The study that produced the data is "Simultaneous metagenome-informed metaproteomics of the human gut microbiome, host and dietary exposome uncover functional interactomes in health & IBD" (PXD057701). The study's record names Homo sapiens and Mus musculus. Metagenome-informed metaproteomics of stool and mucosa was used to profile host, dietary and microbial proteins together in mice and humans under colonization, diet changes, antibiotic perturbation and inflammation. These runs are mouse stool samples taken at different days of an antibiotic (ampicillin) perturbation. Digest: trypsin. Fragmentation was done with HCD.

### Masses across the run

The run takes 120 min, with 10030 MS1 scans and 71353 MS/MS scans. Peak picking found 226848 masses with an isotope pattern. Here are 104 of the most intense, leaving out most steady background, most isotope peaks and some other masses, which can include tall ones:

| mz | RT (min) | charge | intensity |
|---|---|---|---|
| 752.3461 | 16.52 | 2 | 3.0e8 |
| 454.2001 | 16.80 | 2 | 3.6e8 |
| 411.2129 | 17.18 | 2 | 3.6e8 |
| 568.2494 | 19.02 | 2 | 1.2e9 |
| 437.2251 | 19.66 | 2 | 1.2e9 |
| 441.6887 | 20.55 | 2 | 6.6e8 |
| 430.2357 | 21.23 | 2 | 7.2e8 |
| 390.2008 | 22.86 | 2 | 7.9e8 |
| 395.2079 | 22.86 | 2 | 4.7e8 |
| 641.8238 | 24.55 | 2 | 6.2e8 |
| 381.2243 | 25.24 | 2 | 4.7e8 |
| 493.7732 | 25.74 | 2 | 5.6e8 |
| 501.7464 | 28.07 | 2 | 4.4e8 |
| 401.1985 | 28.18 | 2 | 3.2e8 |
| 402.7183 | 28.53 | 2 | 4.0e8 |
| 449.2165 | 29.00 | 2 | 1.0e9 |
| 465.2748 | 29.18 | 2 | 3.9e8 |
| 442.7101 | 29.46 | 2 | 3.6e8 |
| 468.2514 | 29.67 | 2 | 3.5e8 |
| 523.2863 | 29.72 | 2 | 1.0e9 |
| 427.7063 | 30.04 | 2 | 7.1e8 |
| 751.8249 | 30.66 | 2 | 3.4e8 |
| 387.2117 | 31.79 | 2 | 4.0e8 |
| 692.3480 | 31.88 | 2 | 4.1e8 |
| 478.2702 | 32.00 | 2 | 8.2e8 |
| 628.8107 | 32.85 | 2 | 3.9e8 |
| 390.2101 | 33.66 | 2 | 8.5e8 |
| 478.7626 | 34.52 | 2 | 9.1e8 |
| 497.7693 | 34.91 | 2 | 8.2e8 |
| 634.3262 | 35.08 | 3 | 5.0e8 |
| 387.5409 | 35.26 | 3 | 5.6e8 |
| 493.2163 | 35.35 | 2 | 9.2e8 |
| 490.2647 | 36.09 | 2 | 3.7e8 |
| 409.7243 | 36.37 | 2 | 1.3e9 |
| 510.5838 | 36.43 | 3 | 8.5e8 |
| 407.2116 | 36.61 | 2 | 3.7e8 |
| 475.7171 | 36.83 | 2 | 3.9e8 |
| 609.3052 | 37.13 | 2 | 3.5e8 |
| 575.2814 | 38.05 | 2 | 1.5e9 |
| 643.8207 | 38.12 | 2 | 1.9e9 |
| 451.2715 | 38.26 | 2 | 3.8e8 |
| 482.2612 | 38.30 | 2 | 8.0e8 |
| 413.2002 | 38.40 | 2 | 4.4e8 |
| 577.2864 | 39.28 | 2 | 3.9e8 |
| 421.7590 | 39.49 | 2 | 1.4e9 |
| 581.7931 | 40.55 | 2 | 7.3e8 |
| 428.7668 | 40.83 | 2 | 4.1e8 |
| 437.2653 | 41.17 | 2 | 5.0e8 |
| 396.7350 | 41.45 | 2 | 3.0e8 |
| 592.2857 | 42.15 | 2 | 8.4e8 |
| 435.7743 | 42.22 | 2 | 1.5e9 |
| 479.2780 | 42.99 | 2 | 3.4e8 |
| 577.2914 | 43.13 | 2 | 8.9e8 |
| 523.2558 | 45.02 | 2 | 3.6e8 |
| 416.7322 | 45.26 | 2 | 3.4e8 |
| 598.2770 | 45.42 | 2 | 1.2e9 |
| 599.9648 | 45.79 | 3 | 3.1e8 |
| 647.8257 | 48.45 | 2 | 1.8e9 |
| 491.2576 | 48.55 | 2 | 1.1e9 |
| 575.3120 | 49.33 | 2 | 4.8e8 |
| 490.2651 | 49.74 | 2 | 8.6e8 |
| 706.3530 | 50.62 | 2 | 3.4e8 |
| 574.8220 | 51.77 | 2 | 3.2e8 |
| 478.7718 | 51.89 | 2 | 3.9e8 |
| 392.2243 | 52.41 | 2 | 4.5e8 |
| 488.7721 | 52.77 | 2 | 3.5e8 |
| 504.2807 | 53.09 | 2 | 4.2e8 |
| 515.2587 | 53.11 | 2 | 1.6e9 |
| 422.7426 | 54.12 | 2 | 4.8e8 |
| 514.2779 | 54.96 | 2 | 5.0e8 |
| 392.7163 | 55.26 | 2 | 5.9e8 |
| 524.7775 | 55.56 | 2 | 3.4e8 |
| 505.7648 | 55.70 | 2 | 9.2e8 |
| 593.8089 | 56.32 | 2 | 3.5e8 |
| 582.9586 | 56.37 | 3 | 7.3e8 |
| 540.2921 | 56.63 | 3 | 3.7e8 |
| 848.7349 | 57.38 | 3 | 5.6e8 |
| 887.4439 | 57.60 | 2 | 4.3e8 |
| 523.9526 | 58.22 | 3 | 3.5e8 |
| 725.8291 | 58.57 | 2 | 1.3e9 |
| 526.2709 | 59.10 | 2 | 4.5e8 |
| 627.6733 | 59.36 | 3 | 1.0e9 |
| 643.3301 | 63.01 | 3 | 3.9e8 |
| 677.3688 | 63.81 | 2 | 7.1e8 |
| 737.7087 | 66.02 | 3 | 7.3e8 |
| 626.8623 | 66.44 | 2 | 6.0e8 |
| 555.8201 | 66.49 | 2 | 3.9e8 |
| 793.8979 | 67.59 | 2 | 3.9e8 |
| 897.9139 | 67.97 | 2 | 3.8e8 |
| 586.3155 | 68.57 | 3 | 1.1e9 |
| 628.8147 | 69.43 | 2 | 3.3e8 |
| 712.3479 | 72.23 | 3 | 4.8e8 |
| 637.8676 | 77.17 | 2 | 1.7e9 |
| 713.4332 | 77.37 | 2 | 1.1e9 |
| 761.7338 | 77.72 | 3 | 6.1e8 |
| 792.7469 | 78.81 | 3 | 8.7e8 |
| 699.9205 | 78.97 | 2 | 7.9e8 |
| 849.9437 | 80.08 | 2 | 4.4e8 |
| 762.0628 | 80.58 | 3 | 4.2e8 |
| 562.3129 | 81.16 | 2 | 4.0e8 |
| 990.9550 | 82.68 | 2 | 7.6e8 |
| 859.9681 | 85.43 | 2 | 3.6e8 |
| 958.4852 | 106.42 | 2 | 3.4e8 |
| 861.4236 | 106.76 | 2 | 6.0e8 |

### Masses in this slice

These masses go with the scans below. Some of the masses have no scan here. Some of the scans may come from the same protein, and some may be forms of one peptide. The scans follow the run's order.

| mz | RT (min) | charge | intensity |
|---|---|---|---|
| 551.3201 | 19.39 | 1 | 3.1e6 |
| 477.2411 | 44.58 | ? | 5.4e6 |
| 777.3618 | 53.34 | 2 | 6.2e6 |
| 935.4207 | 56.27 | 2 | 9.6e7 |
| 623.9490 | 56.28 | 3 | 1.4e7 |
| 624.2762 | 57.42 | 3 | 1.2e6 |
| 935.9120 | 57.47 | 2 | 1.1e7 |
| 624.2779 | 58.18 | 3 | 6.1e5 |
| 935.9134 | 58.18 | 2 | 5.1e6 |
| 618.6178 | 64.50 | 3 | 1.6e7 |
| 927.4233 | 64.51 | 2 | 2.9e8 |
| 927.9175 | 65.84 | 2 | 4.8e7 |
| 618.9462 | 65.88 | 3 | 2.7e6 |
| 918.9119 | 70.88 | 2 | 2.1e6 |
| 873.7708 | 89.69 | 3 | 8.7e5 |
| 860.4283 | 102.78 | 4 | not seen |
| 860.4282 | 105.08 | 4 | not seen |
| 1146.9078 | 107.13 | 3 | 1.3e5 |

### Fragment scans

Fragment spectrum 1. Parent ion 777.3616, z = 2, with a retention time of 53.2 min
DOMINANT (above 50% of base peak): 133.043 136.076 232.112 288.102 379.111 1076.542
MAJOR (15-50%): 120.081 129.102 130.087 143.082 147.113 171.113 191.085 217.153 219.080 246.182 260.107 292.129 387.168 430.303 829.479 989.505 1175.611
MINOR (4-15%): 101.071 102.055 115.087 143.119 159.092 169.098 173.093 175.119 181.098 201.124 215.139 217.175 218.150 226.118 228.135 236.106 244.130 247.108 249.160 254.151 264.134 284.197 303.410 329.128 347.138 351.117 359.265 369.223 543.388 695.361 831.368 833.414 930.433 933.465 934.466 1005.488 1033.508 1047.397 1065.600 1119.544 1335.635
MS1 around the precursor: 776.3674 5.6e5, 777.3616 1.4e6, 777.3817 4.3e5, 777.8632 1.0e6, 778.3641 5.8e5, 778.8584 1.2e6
First choice: SMC[+57.0215]VSC[+57.0215]GNDIALVK
Probability correct: 99%
Other candidates: none found
Protein: Chymotrypsin-like elastase family member 3B (Cela3b, Q9CQ52, Mus musculus)
Peak annotations:
- y1, 147.113
- y2, 246.182
- y3, 359.265
- y4, 430.303
- y5, 543.388
- y8, 829.479
- y9, 989.505
- y10, 1076.542
- y11, 1175.611
- y12, 1335.635
- b2, 219.080
- b3, 379.111
- y1-18, 129.102
- y1-17, 130.087
- a2, 191.085
- a3, 351.117
- int(ALV), 284.197
- int(C[+57.0215]VS-18), 329.128
- int(C[+57.0215]VS), 347.138
- C(cam) immonium, 133.043

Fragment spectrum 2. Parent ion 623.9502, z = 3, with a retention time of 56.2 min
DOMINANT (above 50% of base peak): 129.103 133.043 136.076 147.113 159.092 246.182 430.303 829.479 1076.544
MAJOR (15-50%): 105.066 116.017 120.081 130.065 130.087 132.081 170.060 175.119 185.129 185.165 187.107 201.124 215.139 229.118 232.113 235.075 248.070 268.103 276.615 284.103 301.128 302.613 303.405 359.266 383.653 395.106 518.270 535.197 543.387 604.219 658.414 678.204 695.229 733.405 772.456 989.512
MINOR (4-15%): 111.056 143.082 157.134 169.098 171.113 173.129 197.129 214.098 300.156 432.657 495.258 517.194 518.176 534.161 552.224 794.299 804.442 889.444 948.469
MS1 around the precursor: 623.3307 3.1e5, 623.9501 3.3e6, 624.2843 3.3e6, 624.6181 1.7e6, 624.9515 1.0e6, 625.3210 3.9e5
Compared with scan 1, this peptide measures about 316.12 Da heavier. Recurring here: scan 1's y1, y2, y3, y4, y5, y8, y9 and y10. Shifted by that mass: that scan's b2 to 535.197 (b4 here), b3 to 695.229 (b5 here).
First choice: WNSM[+15.9949]C[+57.0215]VSC[+57.0215]GNDIALVK
Probability correct: 99%
Other candidates: none found
Protein: Chymotrypsin-like elastase family member 3B (Cela3b, Q9CQ52, Mus musculus)
Peak annotations:
- y1, 147.113
- y2, 246.182
- y3, 359.266
- y4, 430.303
- y5, 543.387
- y6, 658.414
- y7, 772.456
- y8, 829.479
- y9, 989.512
- y9^2+, 495.258
- y10, 1076.544
- b2, 301.128
- b4, 535.197
- b5, 695.229
- b6, 794.299
- y1-18, 129.103
- y1-17, 130.087
- b2-17, 284.103
- b4-17, 518.176
- b5-17, 678.204
- int(IA-28), 157.134
- int(VS-18), 169.098
- int(IA), 185.129
- int(VS), 187.107
- int(DI-28), 201.124
- int(DI), 229.118
- int(SM[+15.9949]), 235.075
- int(SC[+57.0215]), 248.070
- int(DIA), 300.156
- int(SM[+15.9949]C[+57.0215]), 395.106
- C(cam) immonium, 133.043
- W immonium, 159.092

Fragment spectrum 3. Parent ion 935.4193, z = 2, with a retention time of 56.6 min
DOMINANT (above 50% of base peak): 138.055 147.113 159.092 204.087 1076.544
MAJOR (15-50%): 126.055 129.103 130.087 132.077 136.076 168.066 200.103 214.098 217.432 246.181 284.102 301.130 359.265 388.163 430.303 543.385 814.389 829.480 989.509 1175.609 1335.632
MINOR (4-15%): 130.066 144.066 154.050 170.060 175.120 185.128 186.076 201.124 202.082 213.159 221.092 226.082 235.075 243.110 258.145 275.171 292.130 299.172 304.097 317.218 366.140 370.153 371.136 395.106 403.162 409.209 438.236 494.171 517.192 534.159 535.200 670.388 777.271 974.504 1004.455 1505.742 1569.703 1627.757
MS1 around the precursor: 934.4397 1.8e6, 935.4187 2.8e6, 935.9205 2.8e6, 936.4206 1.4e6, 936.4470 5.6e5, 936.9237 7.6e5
The same neutral mass as scan 2, at another charge and at about the same time. The peaks in common include scan 2's y1, y2, y3, y4, y5, y8, y9 and y10.
First choice: WNSM[+15.9949]C[+57.0215]VSC[+57.0215]GNDIALVK
Probability correct: 99%
Other candidates: none found
Protein: Chymotrypsin-like elastase family member 3B (Cela3b, Q9CQ52, Mus musculus)
Peak annotations:
- y1, 147.113
- y2, 246.181
- y3, 359.265
- y4, 430.303
- y5, 543.385
- y8, 829.480
- y9, 989.509
- y10, 1076.544
- y11, 1175.609
- y12, 1335.632
- y14, 1569.703
- b2, 301.130
- b3, 388.163
- b4, 535.200
- y1-18, 129.103
- y1-17, 130.087
- b2-17, 284.102
- b3-18, 370.153
- b3-17, 371.136
- b4-18, 517.192
- b6-17, 777.271
- int(IA), 185.128
- int(NS), 202.082
- int(LV), 213.159
- int(SM[+15.9949]), 235.075
- int(SM[+15.9949]C[+57.0215]), 395.106
- int(SM[+15.9949]C[+57.0215]V), 494.171
- W immonium, 159.092

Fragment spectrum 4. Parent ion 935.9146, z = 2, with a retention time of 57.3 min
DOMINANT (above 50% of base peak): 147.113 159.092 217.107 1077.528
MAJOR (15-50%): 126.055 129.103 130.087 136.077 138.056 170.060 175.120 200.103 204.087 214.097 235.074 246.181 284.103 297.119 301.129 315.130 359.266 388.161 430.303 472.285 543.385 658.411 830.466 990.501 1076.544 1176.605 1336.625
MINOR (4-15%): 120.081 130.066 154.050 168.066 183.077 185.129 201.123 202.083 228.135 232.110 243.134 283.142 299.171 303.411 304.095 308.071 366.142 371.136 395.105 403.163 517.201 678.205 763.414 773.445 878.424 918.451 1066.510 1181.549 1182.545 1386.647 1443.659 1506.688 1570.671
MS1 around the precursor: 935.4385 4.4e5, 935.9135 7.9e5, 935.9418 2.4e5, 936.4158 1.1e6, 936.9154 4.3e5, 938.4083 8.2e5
Against scan 2, this peptide measures about 0.99 Da heavier. The peaks in common include that scan's b2, y1, y2, y3, y4, y5 and y6. Moved by the same mass: scan 2's y7 to 773.445, y8 to 830.466, y9 to 990.501, y10 to 1077.528.
First choice: WNSM[+15.9949]C[+57.0215]VSC[+57.0215]GN[+0.9840]DIALVK
Probability correct: 99%
Other candidates: none found
Protein: Chymotrypsin-like elastase family member 3B (Cela3b, Q9CQ52, Mus musculus)
Peak annotations:
- y1, 147.113
- y2, 246.181
- y3, 359.266
- y4, 430.303
- y5, 543.385
- y6, 658.411
- y7, 773.445
- y8, 830.466
- y9, 990.501
- y10, 1077.528
- y11, 1176.605
- y12, 1336.625
- y14, 1570.671
- b2, 301.129
- b3, 388.161
- y1-18, 129.103
- y1-17, 130.087
- y14-64, 1506.688
- b2-17, 284.103
- b3-17, 371.136
- b5-17, 678.205
- int(IA), 185.129
- int(NS), 202.083
- int(SM[+15.9949]), 235.074
- int(SM[+15.9949]C[+57.0215]), 395.105
- W immonium, 159.092

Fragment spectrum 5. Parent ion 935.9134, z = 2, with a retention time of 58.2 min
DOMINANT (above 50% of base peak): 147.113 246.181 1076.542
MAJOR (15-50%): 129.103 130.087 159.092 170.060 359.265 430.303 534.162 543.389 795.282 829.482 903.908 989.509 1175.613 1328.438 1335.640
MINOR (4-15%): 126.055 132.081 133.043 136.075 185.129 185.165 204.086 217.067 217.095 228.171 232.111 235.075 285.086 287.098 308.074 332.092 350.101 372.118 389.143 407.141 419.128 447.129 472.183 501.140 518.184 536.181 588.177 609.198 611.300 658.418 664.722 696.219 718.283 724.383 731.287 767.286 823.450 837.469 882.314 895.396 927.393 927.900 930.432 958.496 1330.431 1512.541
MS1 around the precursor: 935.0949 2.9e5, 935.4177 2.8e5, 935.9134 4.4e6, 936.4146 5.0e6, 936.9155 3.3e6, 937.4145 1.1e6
Same precursor as scan 4. A modification may sit on another residue here, which would move the fragments between the two sites. The peaks in common include that scan's y1, y2, y3, y4, y5 and y6.
First choice: WN[+0.9840]SM[+15.9949]C[+57.0215]VSC[+57.0215]GNDIALVK
Probability correct: 99%
Other candidates: none found
Protein: Chymotrypsin-like elastase family member 3B (Cela3b, Q9CQ52, Mus musculus)
Peak annotations:
- y1, 147.113
- y2, 246.181
- y3, 359.265
- y4, 430.303
- y5, 543.389
- y6, 658.418
- y8, 829.482
- y9, 989.509
- y10, 1076.542
- y11, 1175.613
- y12, 1335.640
- b3, 389.143
- b4, 536.181
- b5, 696.219
- b6, 795.282
- b7, 882.314
- b11, 1328.438
- y1-18, 129.103
- y1-17, 130.087
- y2-18, 228.171
- b2-17, 285.086
- b3-17, 372.118
- b4-64, 472.183
- b6-64, 731.287
- a6, 767.286
- precursor-64^2+, 903.908
- precursor-17^2+, 927.393
- int(IA), 185.129
- int(SM[+15.9949]-18), 217.067
- int(SM[+15.9949]), 235.075
- int(GND), 287.098
- int(M[+15.9949]C[+57.0215]), 308.074
- int(N[+0.9840]SM[+15.9949]-18), 332.092
- int(N[+0.9840]SM[+15.9949]), 350.101
- int(M[+15.9949]C[+57.0215]V), 407.141
- int(C[+57.0215]GND), 447.129
- C(cam) immonium, 133.043
- W immonium, 159.092
- precursor-17^2+ isotope, 927.900

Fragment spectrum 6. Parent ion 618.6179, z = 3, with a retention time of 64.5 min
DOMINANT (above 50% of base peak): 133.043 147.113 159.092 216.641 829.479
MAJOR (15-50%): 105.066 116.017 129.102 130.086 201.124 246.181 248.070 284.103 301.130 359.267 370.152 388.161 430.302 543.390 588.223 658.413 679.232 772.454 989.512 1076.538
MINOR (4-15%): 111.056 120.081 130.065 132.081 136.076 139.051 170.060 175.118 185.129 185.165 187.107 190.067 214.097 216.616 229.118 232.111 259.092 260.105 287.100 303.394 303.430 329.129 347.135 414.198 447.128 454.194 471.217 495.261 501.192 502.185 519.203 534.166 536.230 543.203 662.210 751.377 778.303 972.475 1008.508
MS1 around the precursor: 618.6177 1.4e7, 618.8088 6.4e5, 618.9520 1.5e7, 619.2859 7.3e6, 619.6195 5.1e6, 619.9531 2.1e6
Compared with scan 3, the neutral mass is about 15.99 Da lighter. Recurring here: scan 3's y1, y2, y3, y4, y5, y8, y9 and y10. Shifted by that mass: scan 3's b4 to 519.203.
First choice: WNSMC[+57.0215]VSC[+57.0215]GNDIALVK
Probability correct: 99%
Other candidates: none found
Protein: Chymotrypsin-like elastase family member 3B (Cela3b, Q9CQ52, Mus musculus)
Peak annotations:
- y1, 147.113
- y2, 246.181
- y3, 359.267
- y4, 430.302
- y5, 543.390
- y6, 658.413
- y7, 772.454
- y8, 829.479
- y9, 989.512
- y9^2+, 495.261
- y10, 1076.538
- b2, 301.130
- b3, 388.161
- b4, 519.203
- b5, 679.232
- b6, 778.303
- y1-18, 129.102
- y1-17, 130.086
- y9-17, 972.475
- b2-17, 284.103
- b3-18, 370.152
- b4-18, 501.192
- b5-17, 662.210
- int(IA), 185.129
- int(VS), 187.107
- int(DI-28), 201.124
- int(DI), 229.118
- int(C[+57.0215]V-28), 232.111
- int(SC[+57.0215]), 248.070
- int(C[+57.0215]V), 260.105
- int(GND), 287.100
- int(NDIA), 414.198
- int(C[+57.0215]GND), 447.128
- C(cam) immonium, 133.043
- W immonium, 159.092

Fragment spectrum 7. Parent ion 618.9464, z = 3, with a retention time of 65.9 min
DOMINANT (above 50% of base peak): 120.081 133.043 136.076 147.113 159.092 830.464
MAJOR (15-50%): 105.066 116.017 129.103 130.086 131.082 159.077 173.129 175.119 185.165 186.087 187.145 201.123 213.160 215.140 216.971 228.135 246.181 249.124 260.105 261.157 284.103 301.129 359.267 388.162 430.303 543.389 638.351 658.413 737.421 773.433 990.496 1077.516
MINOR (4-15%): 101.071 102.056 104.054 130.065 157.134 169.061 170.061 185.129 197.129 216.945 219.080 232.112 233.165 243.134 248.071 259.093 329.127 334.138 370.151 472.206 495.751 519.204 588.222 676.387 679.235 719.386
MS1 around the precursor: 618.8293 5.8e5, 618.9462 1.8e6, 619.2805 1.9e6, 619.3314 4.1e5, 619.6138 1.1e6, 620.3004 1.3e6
Against scan 6, the neutral mass is about 0.99 Da heavier. Shared peaks include that scan's b4, b5, y1, y2, y3, y4, y5 and y6. Shifted by that mass, divided by the ion's charge: scan 6's y7 to 773.433, y8 to 830.464, y9 to 990.496, y9^2+ to 495.751, y10 to 1077.516.
First choice: WNSMC[+57.0215]VSC[+57.0215]GN[+0.9840]DIALVK
Probability correct: 98%
Other candidates: none found
Protein: Chymotrypsin-like elastase family member 3B (Cela3b, Q9CQ52, Mus musculus)
Peak annotations:
- y1, 147.113
- y2, 246.181
- y3, 359.267
- y4, 430.303
- y5, 543.389
- y6, 658.413
- y7, 773.433
- y8, 830.464
- y9, 990.496
- y9^2+, 495.751
- y10, 1077.516
- b2, 301.129
- b3, 388.162
- b4, 519.204
- b5, 679.235
- y1-18, 129.103
- y1-17, 130.086
- b2-17, 284.103
- b3-18, 370.151
- M immonium, 104.054
- C(cam) immonium, 133.043
- W immonium, 159.092

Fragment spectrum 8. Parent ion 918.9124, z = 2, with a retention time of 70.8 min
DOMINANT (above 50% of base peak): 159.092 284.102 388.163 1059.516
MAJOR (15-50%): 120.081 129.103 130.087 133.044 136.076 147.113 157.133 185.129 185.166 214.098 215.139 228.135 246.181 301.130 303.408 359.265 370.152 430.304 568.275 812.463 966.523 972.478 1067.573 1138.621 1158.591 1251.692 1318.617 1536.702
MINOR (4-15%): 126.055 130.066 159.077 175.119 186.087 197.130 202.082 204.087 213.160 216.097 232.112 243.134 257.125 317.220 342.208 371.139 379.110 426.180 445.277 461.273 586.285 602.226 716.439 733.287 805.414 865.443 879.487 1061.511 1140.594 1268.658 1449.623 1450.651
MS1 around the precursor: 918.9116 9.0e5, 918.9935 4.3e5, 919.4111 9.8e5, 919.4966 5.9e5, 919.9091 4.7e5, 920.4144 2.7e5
Against scan 6, the neutral mass is about 17.02 Da lighter. Recurring here: that scan's b2, b3, y1, y2, y3 and y4. Shifted by that mass: that scan's y9 to 972.478, y10 to 1059.516.
First choice: WNSMC[+57.0215]VSC[+57.0215]GN[-17.0265]DIALVK
Probability correct: 70%
Other candidates: anything else 30%
Protein: Chymotrypsin-like elastase family member 3B (Cela3b, Q9CQ52, Mus musculus), if the peptide is right
Peak annotations:
- y1, 147.113
- y2, 246.181
- y3, 359.265
- y4, 430.304
- y9, 972.478
- y10, 1059.516
- y11, 1158.591
- y12, 1318.617
- y14, 1536.702
- b2, 301.130
- b3, 388.163
- y1-18, 129.103
- y1-17, 130.087
- b2-17, 284.102
- b3-18, 370.152
- b3-17, 371.139
- int(IA-28), 157.133
- int(IA), 185.129
- int(LV-28), 185.166
- int(NS), 202.082
- int(LV), 213.160
- int(SMC[+57.0215]), 379.110
- C(cam) immonium, 133.044
- W immonium, 159.092

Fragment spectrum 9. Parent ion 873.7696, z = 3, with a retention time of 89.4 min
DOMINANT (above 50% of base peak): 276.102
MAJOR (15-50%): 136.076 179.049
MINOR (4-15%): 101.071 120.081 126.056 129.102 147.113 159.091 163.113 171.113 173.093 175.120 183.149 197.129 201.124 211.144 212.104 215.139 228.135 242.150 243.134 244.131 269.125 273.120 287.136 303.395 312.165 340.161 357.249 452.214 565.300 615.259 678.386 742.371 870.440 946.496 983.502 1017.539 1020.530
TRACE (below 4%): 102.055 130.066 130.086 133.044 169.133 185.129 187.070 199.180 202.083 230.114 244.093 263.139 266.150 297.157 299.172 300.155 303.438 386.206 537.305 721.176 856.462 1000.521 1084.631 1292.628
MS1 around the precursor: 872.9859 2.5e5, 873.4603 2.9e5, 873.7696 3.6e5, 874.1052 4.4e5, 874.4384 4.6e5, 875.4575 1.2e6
First choice: SAQLGDAVQLAC[+57.0215]LPPAGEILPNGAPC[+57.0215]
Probability correct: 85%
Other candidates: anything else 15%
Protein: Chymotrypsin-like elastase family member 3B (Cela3b, Q9CQ52, Mus musculus)
Peak annotations:
- y1, 179.049
- y2, 276.102
- y6, 615.259
- y13, 1292.628
- b3, 287.136
- b8, 742.371
- b9, 870.440
- b10, 983.502
- b3-18, 269.125
- int(GDA), 244.093
- int(PPA), 266.150
- int(QLG), 299.172
- int(GEI), 300.155
- int(PNGA), 340.161
- int(PPAGE), 452.214
- int(PPAGEI), 565.300
- Q immonium, 101.071
- E immonium, 102.055
- C(cam) immonium, 133.044

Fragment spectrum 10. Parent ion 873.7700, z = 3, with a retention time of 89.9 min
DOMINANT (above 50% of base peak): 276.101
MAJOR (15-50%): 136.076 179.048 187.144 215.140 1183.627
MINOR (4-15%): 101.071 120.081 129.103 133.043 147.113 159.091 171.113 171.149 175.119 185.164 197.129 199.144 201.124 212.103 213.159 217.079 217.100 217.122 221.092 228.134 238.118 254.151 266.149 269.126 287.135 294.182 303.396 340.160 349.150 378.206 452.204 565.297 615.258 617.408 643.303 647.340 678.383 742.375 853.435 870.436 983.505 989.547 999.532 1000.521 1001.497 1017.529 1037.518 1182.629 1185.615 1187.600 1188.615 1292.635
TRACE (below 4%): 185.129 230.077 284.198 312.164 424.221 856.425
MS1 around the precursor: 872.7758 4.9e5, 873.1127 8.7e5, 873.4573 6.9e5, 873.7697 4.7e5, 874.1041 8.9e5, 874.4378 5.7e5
Same precursor as scan 9. The peaks in common include that scan's b3, b8, b9, b10, y1, y2, y6 and y13.
First choice: SAQLGDAVQLAC[+57.0215]LPPAGEILPNGAPC[+57.0215]
Probability correct: 90%
Other candidates: none found
Protein: Chymotrypsin-like elastase family member 3B (Cela3b, Q9CQ52, Mus musculus)
Peak annotations:
- y1, 179.048
- y2, 276.101
- y6, 615.258
- y13, 1292.635
- b3, 287.135
- b7, 643.303
- b8, 742.375
- b9, 870.436
- b10, 983.505
- b3-18, 269.126
- b11-17, 1037.518
- int(PPA), 266.149
- int(PNGA), 340.160
- int(PPAGEI), 565.297
- Q immonium, 101.071
- C(cam) immonium, 133.043

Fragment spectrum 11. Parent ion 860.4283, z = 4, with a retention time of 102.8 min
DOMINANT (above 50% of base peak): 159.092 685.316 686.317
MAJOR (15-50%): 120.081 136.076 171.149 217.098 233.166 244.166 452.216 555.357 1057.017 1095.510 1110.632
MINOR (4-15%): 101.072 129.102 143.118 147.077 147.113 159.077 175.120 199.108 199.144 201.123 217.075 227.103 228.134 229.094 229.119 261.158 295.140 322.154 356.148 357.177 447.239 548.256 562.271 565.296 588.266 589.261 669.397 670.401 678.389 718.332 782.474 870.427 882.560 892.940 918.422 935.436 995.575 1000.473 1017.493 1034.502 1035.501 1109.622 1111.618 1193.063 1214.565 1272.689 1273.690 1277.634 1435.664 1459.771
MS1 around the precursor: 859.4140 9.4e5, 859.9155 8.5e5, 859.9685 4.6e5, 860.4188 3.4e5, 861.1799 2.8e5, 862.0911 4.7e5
First choice: SAQLGDAVQLAC[+57.0215]LPPAGEILPNGAPC[+57.0215]YISGWGR
Probability correct: 60%
Other candidates: anything else 40%
Protein: Chymotrypsin-like elastase family member 3B (Cela3b, Q9CQ52, Mus musculus), if the peptide is right
Peak annotations:
- y1, 175.120
- y5, 562.271
- y9, 1095.510
- y9^2+, 548.256
- y22^2+, 1193.063
- b2, 159.077
- b9, 870.427
- b12, 1214.565
- Q immonium, 101.072
- Y immonium, 136.076
- W immonium, 159.092
Another precursor seems to contribute: FIWYNNVINPTLPK, 2+, precursor 859.97. Ions: y1 147.113, y2 244.166, b2 261.158, b3 447.239, y6 669.397, y7 782.474, y10 1109.622, y11 1272.689

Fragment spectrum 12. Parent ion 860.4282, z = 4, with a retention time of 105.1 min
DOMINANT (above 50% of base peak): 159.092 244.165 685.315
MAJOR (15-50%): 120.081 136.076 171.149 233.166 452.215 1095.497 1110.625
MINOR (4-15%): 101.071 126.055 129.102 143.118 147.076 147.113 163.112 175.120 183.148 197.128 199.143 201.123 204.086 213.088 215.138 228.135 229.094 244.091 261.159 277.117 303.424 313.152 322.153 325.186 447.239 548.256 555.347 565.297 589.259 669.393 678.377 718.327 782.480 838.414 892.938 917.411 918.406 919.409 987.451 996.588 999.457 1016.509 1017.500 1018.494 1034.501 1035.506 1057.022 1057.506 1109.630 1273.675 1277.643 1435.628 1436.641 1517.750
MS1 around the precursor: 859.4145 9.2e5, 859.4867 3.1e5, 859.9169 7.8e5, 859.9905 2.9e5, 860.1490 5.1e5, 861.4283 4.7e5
First choice: SAQLGDAVQLAC[+57.0215]LPPAGEILPNGAPC[+57.0215]YISGWGR
Probability correct: 60%
Other candidates: anything else 40%
Protein: Chymotrypsin-like elastase family member 3B (Cela3b, Q9CQ52, Mus musculus), if the peptide is right
Peak annotations:
- y1, 175.120
- y7, 838.414
- y9, 1095.497
- y9^2+, 548.256
- Q immonium, 101.071
- Y immonium, 136.076
- W immonium, 159.092
Another precursor seems to contribute: FIWYNNVINPTLPK, 2+, precursor 859.97. Ions: y1 147.113, y2 244.165, b2 261.159, b3 447.239, y5 555.347, y6 669.393, y7 782.480, y10 1109.630

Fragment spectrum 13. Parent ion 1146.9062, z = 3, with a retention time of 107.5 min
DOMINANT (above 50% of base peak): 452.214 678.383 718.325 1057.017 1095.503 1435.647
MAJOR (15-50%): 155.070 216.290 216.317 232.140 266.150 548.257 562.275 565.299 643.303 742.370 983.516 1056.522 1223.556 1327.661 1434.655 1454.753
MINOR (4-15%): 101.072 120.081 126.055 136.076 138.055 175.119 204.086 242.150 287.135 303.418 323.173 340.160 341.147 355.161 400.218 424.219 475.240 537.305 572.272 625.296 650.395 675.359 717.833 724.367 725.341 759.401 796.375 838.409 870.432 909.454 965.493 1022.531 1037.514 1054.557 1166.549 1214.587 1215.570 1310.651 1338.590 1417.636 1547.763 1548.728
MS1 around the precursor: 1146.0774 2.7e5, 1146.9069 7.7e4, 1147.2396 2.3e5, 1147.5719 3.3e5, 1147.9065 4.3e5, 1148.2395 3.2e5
Relative to scan 10, the neutral mass is about 819.41 Da heavier. Shared peaks include scan 10's b3, b7, b8, b9 and b10. Shifted by that mass: that scan's y2 to 1095.503 (y9 here), y6 to 1434.655 (y13 here).
First choice: SAQLGDAVQLAC[+57.0215]LPPAGEILPNGAPC[+57.0215]YISGWGR
Probability correct: 99%
Other candidates: none found
Protein: Chymotrypsin-like elastase family member 3B (Cela3b, Q9CQ52, Mus musculus)
Peak annotations:
- y1, 175.119
- y2, 232.140
- y4, 475.240
- y5, 562.275
- y6, 675.359
- y7, 838.409
- y9, 1095.503
- y9^2+, 548.257
- y10, 1166.549
- y11, 1223.556
- y13, 1434.655
- y13^2+, 717.833
- y14, 1547.763
- y20^2+, 1056.522
- b3, 287.135
- b4, 400.218
- b6, 572.272
- b7, 643.303
- b8, 742.370
- b9, 870.432
- b10, 983.516
- b11, 1054.557
- b12, 1214.587
- b13, 1327.661
- y13-17, 1417.636
- b7-18, 625.296
- b8-18, 724.367
- b8-17, 725.341
- b10-18, 965.493
- b11-17, 1037.514
- b13-17, 1310.651
- int(QL), 242.150
- int(PPA), 266.150
- int(PPAG), 323.173
- int(PNGA), 340.160
- int(PAGE), 355.161
- int(PPAGE), 452.214
- int(PPAGEI), 565.299
- Q immonium, 101.072
- Y immonium, 136.076
- y20^2+ isotope, 1057.017

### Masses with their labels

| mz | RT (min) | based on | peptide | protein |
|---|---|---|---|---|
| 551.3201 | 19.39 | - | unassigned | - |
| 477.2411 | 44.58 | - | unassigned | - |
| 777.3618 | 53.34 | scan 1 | SMC[+57.0215]VSC[+57.0215]GNDIALVK | Cela3b |
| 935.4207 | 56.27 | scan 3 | WNSM[+15.9949]C[+57.0215]VSC[+57.0215]GNDIALVK | Cela3b |
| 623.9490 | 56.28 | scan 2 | WNSM[+15.9949]C[+57.0215]VSC[+57.0215]GNDIALVK | Cela3b |
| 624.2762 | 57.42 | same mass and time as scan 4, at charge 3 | WNSM[+15.9949]C[+57.0215]VSC[+57.0215]GN[+0.9840]DIALVK | Cela3b |
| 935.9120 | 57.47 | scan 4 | WNSM[+15.9949]C[+57.0215]VSC[+57.0215]GN[+0.9840]DIALVK | Cela3b |
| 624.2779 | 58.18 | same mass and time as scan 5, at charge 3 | WN[+0.9840]SM[+15.9949]C[+57.0215]VSC[+57.0215]GNDIALVK | Cela3b |
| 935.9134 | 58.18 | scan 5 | WN[+0.9840]SM[+15.9949]C[+57.0215]VSC[+57.0215]GNDIALVK | Cela3b |
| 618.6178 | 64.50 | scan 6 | WNSMC[+57.0215]VSC[+57.0215]GNDIALVK | Cela3b |
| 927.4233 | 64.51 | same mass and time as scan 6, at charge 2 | WNSMC[+57.0215]VSC[+57.0215]GNDIALVK | Cela3b |
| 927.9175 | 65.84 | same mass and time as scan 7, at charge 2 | WNSMC[+57.0215]VSC[+57.0215]GN[+0.9840]DIALVK | Cela3b |
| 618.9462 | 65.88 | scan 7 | WNSMC[+57.0215]VSC[+57.0215]GN[+0.9840]DIALVK | Cela3b |
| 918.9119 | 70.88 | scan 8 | WNSMC[+57.0215]VSC[+57.0215]GN[-17.0265]DIALVK (uncertain) | Cela3b, if the peptide is right |
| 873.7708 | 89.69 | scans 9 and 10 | SAQLGDAVQLAC[+57.0215]LPPAGEILPNGAPC[+57.0215] | Cela3b |
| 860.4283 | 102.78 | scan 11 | SAQLGDAVQLAC[+57.0215]LPPAGEILPNGAPC[+57.0215]YISGWGR (uncertain) | Cela3b, if the peptide is right |
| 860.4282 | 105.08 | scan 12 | SAQLGDAVQLAC[+57.0215]LPPAGEILPNGAPC[+57.0215]YISGWGR (uncertain) | Cela3b, if the peptide is right |
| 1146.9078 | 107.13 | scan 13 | SAQLGDAVQLAC[+57.0215]LPPAGEILPNGAPC[+57.0215]YISGWGR | Cela3b |

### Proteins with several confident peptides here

- Scans 1, 2, 3, 4, 5, 6, 7, 9, 10 and 13: 4 peptides of Chymotrypsin-like elastase family member 3B (Cela3b, Q9CQ52, Mus musculus). These scans cover residues 112-127 and 131-163 of its 269 residues. Scans 8, 11 and 12 may belong here too.